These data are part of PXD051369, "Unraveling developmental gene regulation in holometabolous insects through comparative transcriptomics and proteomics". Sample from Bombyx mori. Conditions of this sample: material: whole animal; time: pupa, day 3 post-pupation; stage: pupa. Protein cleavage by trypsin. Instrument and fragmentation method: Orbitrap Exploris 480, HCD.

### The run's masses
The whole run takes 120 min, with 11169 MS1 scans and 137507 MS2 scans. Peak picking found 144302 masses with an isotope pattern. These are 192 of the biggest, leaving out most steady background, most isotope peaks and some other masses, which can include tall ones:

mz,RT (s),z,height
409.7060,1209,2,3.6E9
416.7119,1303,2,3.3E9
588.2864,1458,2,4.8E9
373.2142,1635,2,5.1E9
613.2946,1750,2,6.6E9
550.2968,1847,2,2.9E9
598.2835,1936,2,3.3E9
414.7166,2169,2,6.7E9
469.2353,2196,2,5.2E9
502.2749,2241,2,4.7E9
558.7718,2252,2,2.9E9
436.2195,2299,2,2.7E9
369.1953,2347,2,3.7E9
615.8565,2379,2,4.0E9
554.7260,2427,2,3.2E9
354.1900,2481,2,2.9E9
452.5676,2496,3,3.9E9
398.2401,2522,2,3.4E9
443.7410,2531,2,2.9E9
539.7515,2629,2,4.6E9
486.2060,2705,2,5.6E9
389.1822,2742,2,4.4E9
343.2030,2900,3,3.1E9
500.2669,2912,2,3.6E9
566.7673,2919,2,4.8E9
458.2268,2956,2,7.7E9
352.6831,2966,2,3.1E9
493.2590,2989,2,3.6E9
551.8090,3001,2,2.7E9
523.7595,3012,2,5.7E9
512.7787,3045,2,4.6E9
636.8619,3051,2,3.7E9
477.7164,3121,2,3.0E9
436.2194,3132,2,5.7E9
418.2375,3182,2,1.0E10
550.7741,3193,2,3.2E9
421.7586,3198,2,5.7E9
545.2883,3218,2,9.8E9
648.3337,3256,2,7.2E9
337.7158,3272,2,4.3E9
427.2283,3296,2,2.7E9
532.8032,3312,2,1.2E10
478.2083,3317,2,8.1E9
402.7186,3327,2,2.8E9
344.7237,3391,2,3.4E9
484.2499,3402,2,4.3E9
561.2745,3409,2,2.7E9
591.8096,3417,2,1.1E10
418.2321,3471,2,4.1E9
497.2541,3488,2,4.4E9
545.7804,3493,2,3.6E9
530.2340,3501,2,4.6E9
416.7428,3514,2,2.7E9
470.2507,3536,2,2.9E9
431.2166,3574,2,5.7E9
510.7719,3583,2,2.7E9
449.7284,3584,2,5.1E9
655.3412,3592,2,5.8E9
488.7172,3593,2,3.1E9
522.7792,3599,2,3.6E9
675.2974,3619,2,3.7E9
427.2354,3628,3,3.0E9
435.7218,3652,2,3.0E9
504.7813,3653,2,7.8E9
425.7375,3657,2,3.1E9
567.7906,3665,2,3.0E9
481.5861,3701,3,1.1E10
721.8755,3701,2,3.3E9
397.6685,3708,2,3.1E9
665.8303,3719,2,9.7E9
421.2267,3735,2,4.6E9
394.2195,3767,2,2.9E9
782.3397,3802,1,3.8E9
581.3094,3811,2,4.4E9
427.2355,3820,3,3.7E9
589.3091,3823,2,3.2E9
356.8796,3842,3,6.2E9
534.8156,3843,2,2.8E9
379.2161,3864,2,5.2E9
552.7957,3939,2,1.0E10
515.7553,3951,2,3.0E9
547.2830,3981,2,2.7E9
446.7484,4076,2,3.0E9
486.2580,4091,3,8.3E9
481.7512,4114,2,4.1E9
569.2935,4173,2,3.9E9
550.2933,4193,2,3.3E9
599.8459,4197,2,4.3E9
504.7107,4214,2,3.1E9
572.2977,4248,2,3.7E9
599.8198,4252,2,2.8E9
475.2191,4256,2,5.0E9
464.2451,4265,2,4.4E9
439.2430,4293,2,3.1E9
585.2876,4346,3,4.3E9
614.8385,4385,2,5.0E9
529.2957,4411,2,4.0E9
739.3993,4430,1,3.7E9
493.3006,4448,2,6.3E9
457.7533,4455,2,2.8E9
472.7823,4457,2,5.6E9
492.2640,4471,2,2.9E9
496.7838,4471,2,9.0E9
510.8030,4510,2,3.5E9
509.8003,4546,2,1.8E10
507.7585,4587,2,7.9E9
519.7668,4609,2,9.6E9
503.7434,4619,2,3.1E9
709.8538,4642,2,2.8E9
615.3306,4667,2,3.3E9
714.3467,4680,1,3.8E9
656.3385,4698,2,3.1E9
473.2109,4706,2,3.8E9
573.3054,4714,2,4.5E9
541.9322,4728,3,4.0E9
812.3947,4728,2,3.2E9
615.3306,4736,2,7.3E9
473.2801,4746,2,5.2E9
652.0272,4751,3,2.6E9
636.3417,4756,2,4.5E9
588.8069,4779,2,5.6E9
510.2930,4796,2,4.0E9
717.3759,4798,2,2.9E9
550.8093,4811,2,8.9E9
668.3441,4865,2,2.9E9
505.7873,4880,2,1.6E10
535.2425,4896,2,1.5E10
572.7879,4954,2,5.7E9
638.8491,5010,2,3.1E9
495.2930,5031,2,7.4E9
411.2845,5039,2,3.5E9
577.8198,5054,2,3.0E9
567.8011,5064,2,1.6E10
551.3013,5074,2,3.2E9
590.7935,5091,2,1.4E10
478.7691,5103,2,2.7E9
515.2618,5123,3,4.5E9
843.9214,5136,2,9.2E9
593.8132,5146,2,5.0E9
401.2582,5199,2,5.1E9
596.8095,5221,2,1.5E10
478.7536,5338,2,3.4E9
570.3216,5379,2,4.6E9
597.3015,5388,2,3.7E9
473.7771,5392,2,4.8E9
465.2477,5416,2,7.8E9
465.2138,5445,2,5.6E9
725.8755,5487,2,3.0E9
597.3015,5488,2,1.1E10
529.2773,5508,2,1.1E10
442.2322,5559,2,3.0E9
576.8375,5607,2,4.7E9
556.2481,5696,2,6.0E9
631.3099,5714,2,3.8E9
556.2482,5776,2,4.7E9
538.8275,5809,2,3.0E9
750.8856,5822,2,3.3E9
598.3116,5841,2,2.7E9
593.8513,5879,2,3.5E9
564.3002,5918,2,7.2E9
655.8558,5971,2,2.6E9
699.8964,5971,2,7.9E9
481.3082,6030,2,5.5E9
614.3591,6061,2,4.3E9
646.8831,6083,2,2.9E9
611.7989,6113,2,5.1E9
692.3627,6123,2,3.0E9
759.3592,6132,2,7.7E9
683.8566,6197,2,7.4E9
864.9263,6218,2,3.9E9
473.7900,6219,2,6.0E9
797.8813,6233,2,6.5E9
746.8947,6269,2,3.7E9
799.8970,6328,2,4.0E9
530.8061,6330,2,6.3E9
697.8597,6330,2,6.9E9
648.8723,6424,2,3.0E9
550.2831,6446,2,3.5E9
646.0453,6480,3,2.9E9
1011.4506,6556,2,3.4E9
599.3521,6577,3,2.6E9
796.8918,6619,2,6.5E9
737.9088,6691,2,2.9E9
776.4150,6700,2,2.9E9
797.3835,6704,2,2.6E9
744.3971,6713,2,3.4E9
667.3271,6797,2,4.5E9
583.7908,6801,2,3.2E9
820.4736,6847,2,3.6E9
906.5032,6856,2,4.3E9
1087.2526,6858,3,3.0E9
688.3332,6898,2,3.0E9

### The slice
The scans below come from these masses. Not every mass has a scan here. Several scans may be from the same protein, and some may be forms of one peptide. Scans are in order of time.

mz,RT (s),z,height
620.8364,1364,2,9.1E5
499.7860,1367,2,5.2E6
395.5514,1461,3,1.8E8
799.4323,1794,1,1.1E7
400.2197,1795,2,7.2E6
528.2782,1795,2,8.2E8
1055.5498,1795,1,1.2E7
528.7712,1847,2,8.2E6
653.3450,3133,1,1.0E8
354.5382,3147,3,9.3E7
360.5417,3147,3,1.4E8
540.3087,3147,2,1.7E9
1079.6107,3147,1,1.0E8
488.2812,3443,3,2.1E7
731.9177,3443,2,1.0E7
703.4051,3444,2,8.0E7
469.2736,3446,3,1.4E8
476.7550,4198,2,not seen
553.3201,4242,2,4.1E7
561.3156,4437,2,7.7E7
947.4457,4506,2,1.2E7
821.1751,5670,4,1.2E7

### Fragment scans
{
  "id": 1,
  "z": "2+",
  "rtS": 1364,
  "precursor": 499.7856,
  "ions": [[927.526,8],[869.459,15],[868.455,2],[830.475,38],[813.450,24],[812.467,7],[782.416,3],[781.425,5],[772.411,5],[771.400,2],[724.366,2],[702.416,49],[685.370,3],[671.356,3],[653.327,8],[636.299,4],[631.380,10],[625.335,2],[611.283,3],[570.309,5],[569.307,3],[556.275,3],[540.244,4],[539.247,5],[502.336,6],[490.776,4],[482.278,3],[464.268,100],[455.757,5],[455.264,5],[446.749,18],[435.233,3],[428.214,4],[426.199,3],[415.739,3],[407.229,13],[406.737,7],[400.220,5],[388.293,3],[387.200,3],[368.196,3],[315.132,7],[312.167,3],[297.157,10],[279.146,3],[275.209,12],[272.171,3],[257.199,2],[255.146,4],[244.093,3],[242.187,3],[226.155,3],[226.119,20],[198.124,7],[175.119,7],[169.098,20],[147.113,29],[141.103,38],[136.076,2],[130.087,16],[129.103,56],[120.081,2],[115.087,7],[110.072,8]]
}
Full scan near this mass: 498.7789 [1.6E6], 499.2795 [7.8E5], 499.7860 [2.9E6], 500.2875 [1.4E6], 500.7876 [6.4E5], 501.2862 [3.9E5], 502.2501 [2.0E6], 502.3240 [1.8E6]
Match: APQAENLKK
ID confidence: high
Peak assignments: y1 = 147.113, y2 = 275.209, y3 = 388.293, y4 = 502.336, y5 = 631.380, y6 = 702.416, y7 = 830.475, y7^2 = 415.739, y8 = 927.526, y8^2 = 464.268, b2 = 169.098, b3 = 297.157, b4 = 368.196, b6 = 611.283, b7 = 724.366, y1-18 = 129.103, y1-17 = 130.087, y2-18 = 257.199, y7-18 = 812.467, y7-17 = 813.450, y7-18^2 = 406.737, y7-17^2 = 407.229, y8-18^2 = 455.264, y8-17^2 = 455.757, b3-18 = 279.146, a2 = 141.103, int(PQ-28) = 198.124, int(PQ) = 226.119, int(LK) = 242.187, int(EN) = 244.093, int(AEN) = 315.132, int(PQAE) = 426.199, int(AENL) = 428.214, int(PQAEN) = 540.244, int(PQAENL) = 653.327

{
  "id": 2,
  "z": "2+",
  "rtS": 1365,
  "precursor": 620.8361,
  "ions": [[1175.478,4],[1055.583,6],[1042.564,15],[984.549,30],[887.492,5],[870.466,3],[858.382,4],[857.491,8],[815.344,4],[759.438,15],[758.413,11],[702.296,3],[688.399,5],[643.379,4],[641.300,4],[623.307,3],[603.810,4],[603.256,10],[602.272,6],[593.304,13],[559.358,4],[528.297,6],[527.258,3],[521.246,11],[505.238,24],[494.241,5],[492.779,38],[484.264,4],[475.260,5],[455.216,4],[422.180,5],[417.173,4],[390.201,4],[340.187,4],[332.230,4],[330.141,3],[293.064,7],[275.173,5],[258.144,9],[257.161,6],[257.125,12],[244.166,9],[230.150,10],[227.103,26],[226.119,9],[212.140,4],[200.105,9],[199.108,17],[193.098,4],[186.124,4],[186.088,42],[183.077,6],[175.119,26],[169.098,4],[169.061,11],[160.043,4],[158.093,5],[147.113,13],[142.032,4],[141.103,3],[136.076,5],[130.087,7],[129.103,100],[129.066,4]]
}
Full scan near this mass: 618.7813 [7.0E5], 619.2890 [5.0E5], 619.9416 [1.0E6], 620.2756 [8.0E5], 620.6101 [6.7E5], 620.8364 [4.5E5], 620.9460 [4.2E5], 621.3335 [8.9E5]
Match: GQAPQAENLK[Carbamidomethyl]K
ID confidence: fairly high
Peak assignments: y1 = 147.113, y2 = 332.230, y4 = 559.358, y5 = 688.399, y6 = 759.438, y7 = 887.492, y8 = 984.549, y8^2 = 492.779, y9 = 1055.583, y9^2 = 528.297, b2 = 186.088, b3 = 257.125, y1-18 = 129.103, y1-17 = 130.087, y7-17 = 870.466, y8-17^2 = 484.264, b2-17 = 169.061, a2 = 158.093

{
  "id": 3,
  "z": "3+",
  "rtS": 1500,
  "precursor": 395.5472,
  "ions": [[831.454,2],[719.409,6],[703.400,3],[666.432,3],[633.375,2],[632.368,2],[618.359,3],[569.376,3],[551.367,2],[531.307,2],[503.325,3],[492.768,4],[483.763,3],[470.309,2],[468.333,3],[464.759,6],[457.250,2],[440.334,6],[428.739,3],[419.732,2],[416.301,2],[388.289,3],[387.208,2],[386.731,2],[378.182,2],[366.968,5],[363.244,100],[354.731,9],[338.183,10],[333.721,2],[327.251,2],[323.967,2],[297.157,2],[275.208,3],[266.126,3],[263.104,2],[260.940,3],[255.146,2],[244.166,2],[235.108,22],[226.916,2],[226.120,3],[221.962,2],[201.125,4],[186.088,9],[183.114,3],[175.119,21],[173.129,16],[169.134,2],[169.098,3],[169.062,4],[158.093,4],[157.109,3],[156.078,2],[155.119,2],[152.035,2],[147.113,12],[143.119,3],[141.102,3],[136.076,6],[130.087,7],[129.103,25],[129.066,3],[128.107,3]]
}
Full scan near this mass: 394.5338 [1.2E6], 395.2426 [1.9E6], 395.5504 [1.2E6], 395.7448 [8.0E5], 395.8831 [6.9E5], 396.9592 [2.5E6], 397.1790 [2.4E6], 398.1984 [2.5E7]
Against scan 2, this peptide measures about 56.04 Da lighter. Shared peaks include scan 2's b2 and y1. Moved by the same mass, divided by the ion's charge: that scan's y4 to 503.325, y5 to 632.368, y6 to 703.400, y7 to 831.454, y8^2 to 464.759.
Match: GQAPQAEN[Deamidated]LKK
ID confidence: high
Peak assignments: y1 = 147.113, y2 = 275.208, y3 = 388.289, y4 = 503.325, y5 = 632.368, y6 = 703.400, y7 = 831.454, y8^2 = 464.759, b2 = 186.088, y1-18 = 129.103, y1-17 = 130.087, b2-17 = 169.062, a2 = 158.093

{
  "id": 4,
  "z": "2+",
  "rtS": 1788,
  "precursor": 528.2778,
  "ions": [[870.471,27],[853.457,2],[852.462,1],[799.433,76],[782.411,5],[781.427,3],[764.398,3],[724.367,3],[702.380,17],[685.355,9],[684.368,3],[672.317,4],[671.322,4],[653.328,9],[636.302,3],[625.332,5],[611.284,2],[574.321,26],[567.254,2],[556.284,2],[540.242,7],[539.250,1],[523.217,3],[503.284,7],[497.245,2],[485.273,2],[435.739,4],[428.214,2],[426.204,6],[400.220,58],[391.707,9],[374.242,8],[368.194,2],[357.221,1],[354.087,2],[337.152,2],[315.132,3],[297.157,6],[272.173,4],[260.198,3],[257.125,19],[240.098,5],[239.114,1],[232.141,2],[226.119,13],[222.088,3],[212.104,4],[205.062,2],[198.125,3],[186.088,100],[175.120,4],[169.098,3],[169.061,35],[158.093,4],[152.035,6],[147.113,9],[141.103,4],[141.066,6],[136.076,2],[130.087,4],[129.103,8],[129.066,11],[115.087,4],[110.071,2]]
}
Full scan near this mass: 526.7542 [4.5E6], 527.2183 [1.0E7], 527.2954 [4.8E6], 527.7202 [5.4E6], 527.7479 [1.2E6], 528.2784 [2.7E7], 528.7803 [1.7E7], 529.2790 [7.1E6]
Against scan 2, this peptide measures about 185.12 Da lighter. The peaks in common include scan 2's b2, b3 and y1. Moved by the same mass: scan 2's y4 to 374.242 (y3 here), y5 to 503.284 (y4 here), y6 to 574.321 (y5 here), y7 to 702.380 (y6 here), y8 to 799.433 (y7 here).
Match: GQAPQAENLK
ID confidence: high
Peak assignments: y1 = 147.113, y2 = 260.198, y3 = 374.242, y4 = 503.284, y5 = 574.321, y6 = 702.380, y7 = 799.433, y7^2 = 400.220, y8 = 870.471, y8^2 = 435.739, b2 = 186.088, b3 = 257.125, y1-18 = 129.103, y1-17 = 130.087, y4-18 = 485.273, y6-18 = 684.368, y6-17 = 685.355, y7-18 = 781.427, y7-17 = 782.411, y7-17^2 = 391.707, y8-18 = 852.462, b2-17 = 169.061, b3-18 = 239.114, b3-17 = 240.098, b4-17 = 337.152, a2 = 158.093, int(AP-28) = 141.103, int(AP) = 169.098, int(PQ-28) = 198.125, int(PQ) = 226.119, int(QAP) = 297.157, int(AEN) = 315.132, int(APQA) = 368.194, int(AENL) = 428.214, int(PQAEN) = 540.242, int(PQAENL) = 653.328

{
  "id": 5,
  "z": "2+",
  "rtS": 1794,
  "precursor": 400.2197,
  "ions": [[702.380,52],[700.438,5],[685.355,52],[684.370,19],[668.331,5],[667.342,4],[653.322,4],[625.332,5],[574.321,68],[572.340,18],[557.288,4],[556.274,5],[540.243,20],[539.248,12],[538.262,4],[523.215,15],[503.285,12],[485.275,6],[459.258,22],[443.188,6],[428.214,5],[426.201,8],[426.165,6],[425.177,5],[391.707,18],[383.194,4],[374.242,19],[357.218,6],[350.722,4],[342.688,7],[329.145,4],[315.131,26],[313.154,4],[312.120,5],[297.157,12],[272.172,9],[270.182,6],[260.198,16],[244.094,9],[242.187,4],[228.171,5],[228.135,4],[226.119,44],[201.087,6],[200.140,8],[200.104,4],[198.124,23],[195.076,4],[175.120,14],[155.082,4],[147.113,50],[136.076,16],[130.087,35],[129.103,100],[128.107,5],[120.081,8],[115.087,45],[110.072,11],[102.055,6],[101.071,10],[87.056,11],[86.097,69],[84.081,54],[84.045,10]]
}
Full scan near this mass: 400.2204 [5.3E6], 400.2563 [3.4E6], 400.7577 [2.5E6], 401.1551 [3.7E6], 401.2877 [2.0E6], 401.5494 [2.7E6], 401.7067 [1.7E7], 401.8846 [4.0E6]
Against scan 4, the neutral mass is about 256.12 Da lighter. The two peak together, so the shorter may have broken off the longer in the ion source. Shared peaks include scan 4's y1, y2, y3, y4, y5 and y6.
Match: PQAENLK
ID confidence: high
Peak assignments: y1 = 147.113, y2 = 260.198, y3 = 374.242, y4 = 503.285, y5 = 574.321, y6 = 702.380, b2 = 226.119, b3 = 297.157, b4 = 426.201, b5 = 540.243, b6 = 653.322, y1-18 = 129.103, y1-17 = 130.087, y2-18 = 242.187, y3-17 = 357.218, y4-18 = 485.275, y6-18 = 684.370, y6-17 = 685.355, y6-18^2 = 342.688, b5-17 = 523.215, a2 = 198.124, a6 = 625.332, prec-17^2 = 391.707, int(QA) = 200.104, int(NL-28) = 200.140, int(AE) = 201.087, int(NL) = 228.135, int(EN) = 244.094, int(AEN) = 315.131, int(QAE) = 329.145, int(AENL) = 428.214, int(QAEN) = 443.188, imm(E-18) = 84.045, imm(K-17) = 84.081, imm(L/I) = 86.097, imm(N) = 87.056, imm(Q) = 101.071, imm(E) = 102.055

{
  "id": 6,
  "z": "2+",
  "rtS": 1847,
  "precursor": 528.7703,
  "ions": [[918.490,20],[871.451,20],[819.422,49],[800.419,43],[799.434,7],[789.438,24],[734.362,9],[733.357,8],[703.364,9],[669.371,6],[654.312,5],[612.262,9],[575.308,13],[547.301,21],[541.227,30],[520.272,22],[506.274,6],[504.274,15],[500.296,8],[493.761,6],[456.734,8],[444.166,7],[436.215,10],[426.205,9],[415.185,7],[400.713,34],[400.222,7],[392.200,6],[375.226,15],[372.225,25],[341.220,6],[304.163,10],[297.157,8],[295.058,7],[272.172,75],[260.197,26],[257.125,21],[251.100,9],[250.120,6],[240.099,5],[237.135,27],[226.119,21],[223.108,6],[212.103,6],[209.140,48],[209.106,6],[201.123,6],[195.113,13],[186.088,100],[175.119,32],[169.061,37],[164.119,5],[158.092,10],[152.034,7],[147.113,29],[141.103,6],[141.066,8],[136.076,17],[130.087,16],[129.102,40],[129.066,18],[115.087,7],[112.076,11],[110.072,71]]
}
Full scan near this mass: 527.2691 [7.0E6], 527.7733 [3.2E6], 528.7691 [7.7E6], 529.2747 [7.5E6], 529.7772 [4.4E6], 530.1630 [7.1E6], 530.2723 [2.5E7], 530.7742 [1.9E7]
Compared with scan 4, this peptide measures about 0.99 Da heavier. The peaks in common include scan 4's b2, b3, y1 and y2. Moved by the same mass: scan 4's y3 to 375.226, y4 to 504.274, y5 to 575.308, y6 to 703.364, y7 to 800.419.
Match: GQAPQAEN[Deamidated]LK
ID confidence: high
Peak assignments: y1 = 147.113, y2 = 260.197, y3 = 375.226, y4 = 504.274, y5 = 575.308, y6 = 703.364, y7 = 800.419, y7^2 = 400.713, y8 = 871.451, b2 = 186.088, b3 = 257.125, y1-18 = 129.102, y1-17 = 130.087, y7-17^2 = 392.200, b2-17 = 169.061, b3-17 = 240.099, a2 = 158.092, int(QAP) = 297.157, int(PQAEN[Deamidated]) = 541.227, int(PQAEN[Deamidated]L) = 654.312

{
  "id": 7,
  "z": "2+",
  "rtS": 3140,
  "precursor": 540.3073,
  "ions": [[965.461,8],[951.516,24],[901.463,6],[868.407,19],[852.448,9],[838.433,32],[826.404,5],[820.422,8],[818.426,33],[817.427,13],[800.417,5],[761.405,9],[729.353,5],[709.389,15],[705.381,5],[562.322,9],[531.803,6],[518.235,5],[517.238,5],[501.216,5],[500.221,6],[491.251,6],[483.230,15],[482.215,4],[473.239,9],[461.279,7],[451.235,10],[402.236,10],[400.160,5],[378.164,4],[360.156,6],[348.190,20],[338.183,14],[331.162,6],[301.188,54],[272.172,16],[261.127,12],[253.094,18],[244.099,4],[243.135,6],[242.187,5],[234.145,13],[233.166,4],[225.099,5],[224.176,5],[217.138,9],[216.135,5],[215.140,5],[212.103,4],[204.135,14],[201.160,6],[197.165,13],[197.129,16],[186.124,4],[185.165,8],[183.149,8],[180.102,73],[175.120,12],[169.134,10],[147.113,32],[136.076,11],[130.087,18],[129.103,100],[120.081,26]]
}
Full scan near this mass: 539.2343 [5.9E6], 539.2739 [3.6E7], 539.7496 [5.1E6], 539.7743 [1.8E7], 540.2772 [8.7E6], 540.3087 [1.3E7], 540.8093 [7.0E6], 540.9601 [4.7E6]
Match: KLEFTINSK
ID confidence: high
Peak assignments: y1 = 147.113, y2 = 234.145, y3 = 348.190, y5 = 562.322, y6 = 709.389, y7 = 838.433, y8 = 951.516, b2 = 242.187, y1-18 = 129.103, y1-17 = 130.087, y2-18 = 216.135, y3-17 = 331.162, y7-18 = 820.422, b2-18 = 224.176, int(EFT-18) = 360.156, int(EFT) = 378.164, int(LEFT) = 491.251, imm(F) = 120.081

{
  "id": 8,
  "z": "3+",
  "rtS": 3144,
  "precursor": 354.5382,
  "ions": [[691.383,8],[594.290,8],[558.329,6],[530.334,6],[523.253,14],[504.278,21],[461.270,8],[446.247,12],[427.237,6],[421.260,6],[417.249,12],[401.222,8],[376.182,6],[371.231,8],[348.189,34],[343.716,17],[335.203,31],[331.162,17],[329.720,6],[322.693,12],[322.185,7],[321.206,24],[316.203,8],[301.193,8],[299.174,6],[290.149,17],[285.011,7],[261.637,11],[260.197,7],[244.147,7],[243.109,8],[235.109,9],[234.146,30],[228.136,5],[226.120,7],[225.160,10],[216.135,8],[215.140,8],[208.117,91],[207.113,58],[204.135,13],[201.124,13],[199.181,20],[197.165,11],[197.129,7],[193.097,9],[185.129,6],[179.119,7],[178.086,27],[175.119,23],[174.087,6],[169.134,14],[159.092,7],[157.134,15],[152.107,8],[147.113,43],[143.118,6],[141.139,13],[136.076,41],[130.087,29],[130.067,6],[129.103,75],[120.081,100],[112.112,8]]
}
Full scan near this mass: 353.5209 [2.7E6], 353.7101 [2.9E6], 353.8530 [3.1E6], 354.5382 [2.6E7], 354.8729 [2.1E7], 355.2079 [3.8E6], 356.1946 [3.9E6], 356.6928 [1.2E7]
Relative to scan 7, this peptide measures about 18.01 Da lighter. Recurring here: scan 7's y1, y2 and y3. Shifted by that mass: that scan's y6 to 691.383.
Match: KLEFT[Dehydrated]INSK
ID confidence: fairly high
Peak assignments: y1 = 147.113, y2 = 234.146, y3 = 348.189, y4 = 461.270, y6 = 691.383, b3 = 371.231, y1-18 = 129.103, y1-17 = 130.087, y2-18 = 216.135, y3-17 = 331.162, b2-17 = 225.160, imm(F) = 120.081

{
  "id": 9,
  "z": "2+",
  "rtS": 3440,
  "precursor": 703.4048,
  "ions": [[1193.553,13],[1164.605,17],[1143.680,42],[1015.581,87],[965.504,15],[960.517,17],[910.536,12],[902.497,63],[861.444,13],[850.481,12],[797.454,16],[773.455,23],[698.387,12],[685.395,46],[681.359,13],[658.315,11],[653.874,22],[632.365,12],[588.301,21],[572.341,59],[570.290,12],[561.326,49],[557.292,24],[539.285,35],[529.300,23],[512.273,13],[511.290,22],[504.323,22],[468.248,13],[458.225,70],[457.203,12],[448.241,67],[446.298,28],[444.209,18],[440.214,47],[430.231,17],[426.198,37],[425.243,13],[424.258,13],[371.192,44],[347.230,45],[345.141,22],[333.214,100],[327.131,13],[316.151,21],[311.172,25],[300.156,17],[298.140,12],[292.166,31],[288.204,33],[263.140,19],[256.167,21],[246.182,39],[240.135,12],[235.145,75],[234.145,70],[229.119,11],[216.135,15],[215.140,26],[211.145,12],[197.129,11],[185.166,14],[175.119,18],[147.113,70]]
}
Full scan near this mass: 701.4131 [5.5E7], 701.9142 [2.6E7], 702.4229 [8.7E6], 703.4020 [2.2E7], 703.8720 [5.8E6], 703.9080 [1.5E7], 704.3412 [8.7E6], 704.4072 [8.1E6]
Match: VYKLENNVVLSK
ID confidence: high
Peak assignments: y1 = 147.113, y2 = 234.145, y3 = 347.230, y4 = 446.298, y7 = 773.455, y8 = 902.497, y9 = 1015.581, y10 = 1143.680, y10^2 = 572.341, y11^2 = 653.874, b2 = 263.140, b4 = 504.323, b7 = 861.444, b8 = 960.517, y2-18 = 216.135, a2 = 235.145, int(ENNV) = 457.203

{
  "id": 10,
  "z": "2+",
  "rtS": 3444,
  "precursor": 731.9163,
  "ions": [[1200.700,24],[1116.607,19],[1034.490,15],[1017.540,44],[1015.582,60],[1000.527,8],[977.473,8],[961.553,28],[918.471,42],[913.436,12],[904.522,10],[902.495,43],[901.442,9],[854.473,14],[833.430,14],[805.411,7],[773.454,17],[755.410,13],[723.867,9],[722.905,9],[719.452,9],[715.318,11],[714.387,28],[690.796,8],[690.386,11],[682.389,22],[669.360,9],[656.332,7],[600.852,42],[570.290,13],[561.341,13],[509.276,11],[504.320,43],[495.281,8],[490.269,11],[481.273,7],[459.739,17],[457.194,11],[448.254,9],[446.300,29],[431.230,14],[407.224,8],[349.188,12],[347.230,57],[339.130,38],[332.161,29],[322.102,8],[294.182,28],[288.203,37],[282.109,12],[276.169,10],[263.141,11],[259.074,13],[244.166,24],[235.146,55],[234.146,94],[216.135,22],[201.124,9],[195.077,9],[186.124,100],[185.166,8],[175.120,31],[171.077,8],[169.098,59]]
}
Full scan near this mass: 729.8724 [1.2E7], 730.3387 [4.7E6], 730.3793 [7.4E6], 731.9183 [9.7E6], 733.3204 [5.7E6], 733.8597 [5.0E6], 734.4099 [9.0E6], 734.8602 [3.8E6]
Against scan 9, this peptide measures about 57.02 Da heavier. The peaks in common include that scan's b2, y2, y3, y4, y7, y8 and y9. Shifted by that mass, divided by the ion's charge: that scan's b4 to 561.341, b7 to 918.471, b8 to 1017.540, y10 to 1200.700, y10^2 to 600.852.
Match: VYK[Carbamidomethyl]LENNVVLSK
ID confidence: fairly high
Peak assignments: y2 = 234.146, y3 = 347.230, y4 = 446.300, y7 = 773.454, y8 = 902.495, y9 = 1015.582, y10 = 1200.700, y10^2 = 600.852, y11^2 = 682.389, b2 = 263.141, b3 = 448.254, b4 = 561.341, b5 = 690.386, b7 = 918.471, b7^2 = 459.739, b8 = 1017.540, b8^2 = 509.276, b9 = 1116.607, y2-18 = 216.135, b3-17 = 431.230, b7-17 = 901.442, a2 = 235.146, int(LS) = 201.124, int(YK[Carbamidomethyl]) = 349.188

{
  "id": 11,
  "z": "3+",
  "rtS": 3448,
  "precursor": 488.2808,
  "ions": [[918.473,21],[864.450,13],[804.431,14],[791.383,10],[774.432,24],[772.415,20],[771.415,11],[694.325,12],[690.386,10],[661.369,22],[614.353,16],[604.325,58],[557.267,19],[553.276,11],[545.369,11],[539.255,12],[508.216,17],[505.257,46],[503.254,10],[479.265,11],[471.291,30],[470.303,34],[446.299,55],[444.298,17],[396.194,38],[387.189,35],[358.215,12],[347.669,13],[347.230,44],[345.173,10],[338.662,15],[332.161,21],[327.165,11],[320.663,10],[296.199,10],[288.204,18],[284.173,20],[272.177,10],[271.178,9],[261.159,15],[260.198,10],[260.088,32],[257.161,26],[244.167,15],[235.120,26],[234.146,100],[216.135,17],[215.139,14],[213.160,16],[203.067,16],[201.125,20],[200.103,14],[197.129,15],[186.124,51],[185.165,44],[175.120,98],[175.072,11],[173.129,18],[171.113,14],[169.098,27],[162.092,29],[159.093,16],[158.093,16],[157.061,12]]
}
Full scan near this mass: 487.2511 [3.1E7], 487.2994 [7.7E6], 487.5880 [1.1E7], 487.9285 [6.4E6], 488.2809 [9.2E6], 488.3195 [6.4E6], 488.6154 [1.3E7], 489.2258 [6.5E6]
The same neutral mass as scan 10, at another charge and at about the same time. Shared peaks include scan 10's b5, b7, y2, y3 and y4.
Match: VYK[Carbamidomethyl]LENNVVLSK
ID confidence: low
Close rivals: [Carbamidomethyl]-VYKLENNVVLSK [very low]; VYKLE[Carbamidomethyl]NNVVLSK [very low]
Peak assignments for the leading candidate: y2 = 234.146, y3 = 347.230, y4 = 446.299, y5 = 545.369, b5 = 690.386, b6 = 804.431, b7 = 918.473, y2-18 = 216.135, y4-17^2 = 215.139

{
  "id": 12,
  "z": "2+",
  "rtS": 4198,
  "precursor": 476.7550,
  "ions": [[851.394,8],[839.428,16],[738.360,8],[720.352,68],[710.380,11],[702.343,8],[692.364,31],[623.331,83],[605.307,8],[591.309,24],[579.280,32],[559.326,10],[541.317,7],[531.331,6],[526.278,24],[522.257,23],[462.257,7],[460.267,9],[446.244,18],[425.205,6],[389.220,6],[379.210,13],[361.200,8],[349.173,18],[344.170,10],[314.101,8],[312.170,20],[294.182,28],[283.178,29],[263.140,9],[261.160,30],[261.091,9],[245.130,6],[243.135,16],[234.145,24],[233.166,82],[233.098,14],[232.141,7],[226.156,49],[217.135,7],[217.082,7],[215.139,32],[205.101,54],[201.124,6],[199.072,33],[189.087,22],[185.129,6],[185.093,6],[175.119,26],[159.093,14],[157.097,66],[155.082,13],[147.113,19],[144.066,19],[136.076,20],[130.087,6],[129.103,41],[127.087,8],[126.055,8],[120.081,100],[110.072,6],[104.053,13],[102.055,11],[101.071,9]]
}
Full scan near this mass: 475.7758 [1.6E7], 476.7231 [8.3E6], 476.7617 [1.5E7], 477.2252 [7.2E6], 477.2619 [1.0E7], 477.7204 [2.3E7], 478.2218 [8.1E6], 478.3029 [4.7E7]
Match: LEFTIN[Deamidated]SK
ID confidence: fairly high
Peak assignments: y1 = 147.113, y2 = 234.145, y3 = 349.173, y4 = 462.257, y6 = 710.380, b2 = 243.135, y1-18 = 129.103, y1-17 = 130.087, y6-18 = 692.364, b6-17 = 702.343, a2 = 215.139, imm(E) = 102.055, imm(F) = 120.081

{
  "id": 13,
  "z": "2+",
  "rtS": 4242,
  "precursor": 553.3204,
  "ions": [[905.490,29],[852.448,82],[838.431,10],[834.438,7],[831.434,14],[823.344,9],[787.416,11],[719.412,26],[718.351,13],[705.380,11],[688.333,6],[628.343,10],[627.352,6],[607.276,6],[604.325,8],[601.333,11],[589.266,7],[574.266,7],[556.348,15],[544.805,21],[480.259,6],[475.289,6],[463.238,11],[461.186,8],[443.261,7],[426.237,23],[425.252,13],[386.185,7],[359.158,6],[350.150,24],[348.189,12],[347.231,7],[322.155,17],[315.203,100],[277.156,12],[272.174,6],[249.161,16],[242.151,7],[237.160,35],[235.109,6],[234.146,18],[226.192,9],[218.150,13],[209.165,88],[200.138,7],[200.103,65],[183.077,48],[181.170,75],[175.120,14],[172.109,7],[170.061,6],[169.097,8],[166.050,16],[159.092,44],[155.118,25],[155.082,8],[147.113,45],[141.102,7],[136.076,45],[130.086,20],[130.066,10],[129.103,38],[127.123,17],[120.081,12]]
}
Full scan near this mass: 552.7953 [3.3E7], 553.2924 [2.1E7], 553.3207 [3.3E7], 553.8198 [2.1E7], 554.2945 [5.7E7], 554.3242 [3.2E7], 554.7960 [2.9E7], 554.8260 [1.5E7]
Match: [Delta:H(2)C(2)]-KLEFTINSK
ID confidence: very low
Peak assignments: y1 = 147.113, y2 = 234.146, y3 = 348.189, y7 = 838.431, b1 = 155.118, b8^2 = 480.259, y1-18 = 129.103, y1-17 = 130.086, y4-18 = 443.261, b5-18 = 627.352, a1 = 127.123, prec-17^2 = 544.805, imm(F) = 120.081

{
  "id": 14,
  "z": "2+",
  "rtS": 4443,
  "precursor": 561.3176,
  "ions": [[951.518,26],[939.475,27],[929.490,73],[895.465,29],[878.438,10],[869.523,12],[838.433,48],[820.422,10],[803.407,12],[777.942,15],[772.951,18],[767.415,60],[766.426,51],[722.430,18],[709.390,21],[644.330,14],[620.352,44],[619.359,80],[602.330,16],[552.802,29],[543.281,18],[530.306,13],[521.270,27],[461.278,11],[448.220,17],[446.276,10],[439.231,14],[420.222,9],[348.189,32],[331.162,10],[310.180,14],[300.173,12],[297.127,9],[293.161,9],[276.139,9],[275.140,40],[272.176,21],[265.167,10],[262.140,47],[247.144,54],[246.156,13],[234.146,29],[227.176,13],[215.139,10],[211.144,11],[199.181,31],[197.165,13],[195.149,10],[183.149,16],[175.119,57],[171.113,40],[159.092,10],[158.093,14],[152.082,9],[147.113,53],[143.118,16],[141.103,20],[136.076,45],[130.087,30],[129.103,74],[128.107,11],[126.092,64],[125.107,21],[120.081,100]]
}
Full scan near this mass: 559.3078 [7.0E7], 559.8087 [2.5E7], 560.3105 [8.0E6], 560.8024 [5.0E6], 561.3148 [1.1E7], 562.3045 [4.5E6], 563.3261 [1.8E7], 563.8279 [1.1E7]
Against scan 7, this peptide measures about 42.02 Da heavier. Shared peaks include that scan's y1, y2, y3, y6, y7 and y8.
Match: [Acetyl]-KLEFTINSK
ID confidence: fairly high
Peak assignments: y1 = 147.113, y2 = 234.146, y3 = 348.189, y4 = 461.278, y6 = 709.390, y7 = 838.433, y8 = 951.518, b1 = 171.113, y1-18 = 129.103, y1-17 = 130.087, y3-17 = 331.162, y7-18 = 820.422, b4-17 = 543.281, b5-17 = 644.330, a1 = 143.118, prec-17^2 = 552.802, imm(F) = 120.081

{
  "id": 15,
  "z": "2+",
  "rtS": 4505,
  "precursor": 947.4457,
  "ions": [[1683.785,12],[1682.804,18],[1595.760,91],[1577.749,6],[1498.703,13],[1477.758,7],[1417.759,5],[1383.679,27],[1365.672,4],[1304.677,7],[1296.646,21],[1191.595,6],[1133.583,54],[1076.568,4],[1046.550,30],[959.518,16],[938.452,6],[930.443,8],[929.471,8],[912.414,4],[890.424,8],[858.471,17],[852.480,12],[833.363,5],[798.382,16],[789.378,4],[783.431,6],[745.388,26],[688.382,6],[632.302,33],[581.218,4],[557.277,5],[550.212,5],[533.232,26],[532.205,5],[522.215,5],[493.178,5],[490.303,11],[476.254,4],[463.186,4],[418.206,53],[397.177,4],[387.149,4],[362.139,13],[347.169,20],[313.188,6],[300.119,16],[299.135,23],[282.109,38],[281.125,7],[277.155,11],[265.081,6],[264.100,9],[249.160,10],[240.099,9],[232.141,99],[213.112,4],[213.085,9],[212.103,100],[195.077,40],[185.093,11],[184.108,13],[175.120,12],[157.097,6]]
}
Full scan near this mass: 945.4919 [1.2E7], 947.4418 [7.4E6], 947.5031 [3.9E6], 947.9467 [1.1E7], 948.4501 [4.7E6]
Match: NPSPDSYSSTLIVDADGR
ID confidence: high
Peak assignments: y1 = 175.120, y2 = 232.141, y3 = 347.169, y4 = 418.206, y5 = 533.232, y6 = 632.302, y7 = 745.388, y8 = 858.471, y9 = 959.518, y10 = 1046.550, y11 = 1133.583, y12 = 1296.646, y13 = 1383.679, y14 = 1498.703, y15 = 1595.760, y15^2 = 798.382, y16 = 1682.804, y17^2 = 890.424, b2 = 212.103, b3 = 299.135, y13-18 = 1365.672, y15-18 = 1577.749, y15-18^2 = 789.378, b2-17 = 195.077, b3-18 = 281.125, b3-17 = 282.109, b6-17 = 581.218, a2 = 184.108, int(PS-28) = 157.097, int(PS) = 185.093, int(PD) = 213.085, int(SPD) = 300.119, int(PDSY) = 463.186, int(PDSYS) = 550.212

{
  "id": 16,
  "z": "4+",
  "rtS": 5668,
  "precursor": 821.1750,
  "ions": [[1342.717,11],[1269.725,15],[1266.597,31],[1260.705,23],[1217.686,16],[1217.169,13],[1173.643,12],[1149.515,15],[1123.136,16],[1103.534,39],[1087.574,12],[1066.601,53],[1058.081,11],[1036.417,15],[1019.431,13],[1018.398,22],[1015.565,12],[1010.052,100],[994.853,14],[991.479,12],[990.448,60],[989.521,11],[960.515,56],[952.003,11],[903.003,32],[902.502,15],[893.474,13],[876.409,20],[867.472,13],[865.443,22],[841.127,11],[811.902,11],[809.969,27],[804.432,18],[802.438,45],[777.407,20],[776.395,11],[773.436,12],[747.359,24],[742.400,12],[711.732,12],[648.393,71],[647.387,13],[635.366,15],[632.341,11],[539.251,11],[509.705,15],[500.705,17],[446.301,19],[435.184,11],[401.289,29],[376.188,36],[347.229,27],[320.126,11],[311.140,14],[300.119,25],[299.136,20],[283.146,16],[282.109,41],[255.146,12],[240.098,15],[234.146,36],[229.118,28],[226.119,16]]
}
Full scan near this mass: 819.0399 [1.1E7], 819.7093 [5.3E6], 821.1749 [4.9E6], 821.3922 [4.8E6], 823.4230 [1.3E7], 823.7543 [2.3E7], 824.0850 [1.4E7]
Match: NPSPDSYSSTLIVDADGRVYKLENNVVLSK as its M+1 isotope
ID confidence: high
Peak assignments: y2 = 234.146, y3 = 347.229, y4 = 446.301, y8 = 902.502, y9 = 1015.565, y14^2 = 809.969, y15^2 = 867.472, y16^2 = 903.003, y17^2 = 960.515, y18^2 = 1010.052, y19^2 = 1066.601, y20^2 = 1123.136, y21^2 = 1173.643, y22^2 = 1217.169, y23^2 = 1260.705, y27^3 = 994.853, b3 = 299.136, b10 = 1036.417, b11 = 1149.515, y17-17^2 = 952.003, y19-17^2 = 1058.081, b3-17 = 282.109, b10-18 = 1018.398, int(SPD) = 300.119

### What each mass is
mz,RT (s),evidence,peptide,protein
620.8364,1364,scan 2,GQAPQAENLK[Carbamidomethyl]K,Apolipophorins (A0A8R2AHC4)
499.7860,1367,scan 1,APQAENLKK,Apolipophorins (A0A8R2AHC4)
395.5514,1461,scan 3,GQAPQAEN[Deamidated]LKK,Apolipophorins (A0A8R2AHC4)
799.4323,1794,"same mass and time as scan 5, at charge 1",PQAENLK,Apolipophorins (A0A8R2AHC4)
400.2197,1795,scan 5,PQAENLK,Apolipophorins (A0A8R2AHC4)
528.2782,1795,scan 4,GQAPQAENLK,Apolipophorins (A0A8R2AHC4)
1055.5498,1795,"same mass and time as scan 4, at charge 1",GQAPQAENLK,Apolipophorins (A0A8R2AHC4)
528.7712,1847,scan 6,GQAPQAEN[Deamidated]LK,Apolipophorins (A0A8R2AHC4)
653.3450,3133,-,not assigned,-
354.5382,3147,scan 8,KLEFT[Dehydrated]INSK,Apolipophorins (A0A8R2AHC4)
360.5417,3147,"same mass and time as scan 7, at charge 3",KLEFTINSK,Apolipophorins (A0A8R2AHC4)
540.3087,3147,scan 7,KLEFTINSK,Apolipophorins (A0A8R2AHC4)
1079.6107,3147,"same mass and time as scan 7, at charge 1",KLEFTINSK,Apolipophorins (A0A8R2AHC4)
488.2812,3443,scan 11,VYK[Carbamidomethyl]LENNVVLSK (uncertain),"Apolipophorins (A0A8R2AHC4), if the peptide is right"
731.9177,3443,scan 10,VYK[Carbamidomethyl]LENNVVLSK,Apolipophorins (A0A8R2AHC4)
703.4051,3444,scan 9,VYKLENNVVLSK,Apolipophorins (A0A8R2AHC4)
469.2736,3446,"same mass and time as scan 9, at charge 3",VYKLENNVVLSK,Apolipophorins (A0A8R2AHC4)
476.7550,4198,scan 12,LEFTIN[Deamidated]SK,Apolipophorins (A0A8R2AHC4)
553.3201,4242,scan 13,[Delta:H(2)C(2)]-KLEFTINSK (only a guess),"Apolipophorins (A0A8R2AHC4), if the peptide is right"
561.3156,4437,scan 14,[Acetyl]-KLEFTINSK,Apolipophorins (A0A8R2AHC4)
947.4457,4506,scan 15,NPSPDSYSSTLIVDADGR,Apolipophorins (A0A8R2AHC4)
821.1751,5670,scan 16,NPSPDSYSSTLIVDADGRVYKLENNVVLSK as its M+1 isotope,Apolipophorins (A0A8R2AHC4)

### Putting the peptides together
- Scans 1, 2, 3, 4, 5, 6, 7, 8, 9, 10, 12, 14, 15 and 16: 9 peptides of Apolipophorins (A0A8R2AHC4). These scans cover residues 1828-1876 of its 3317 residues. Scans 11 and 13 may belong here too.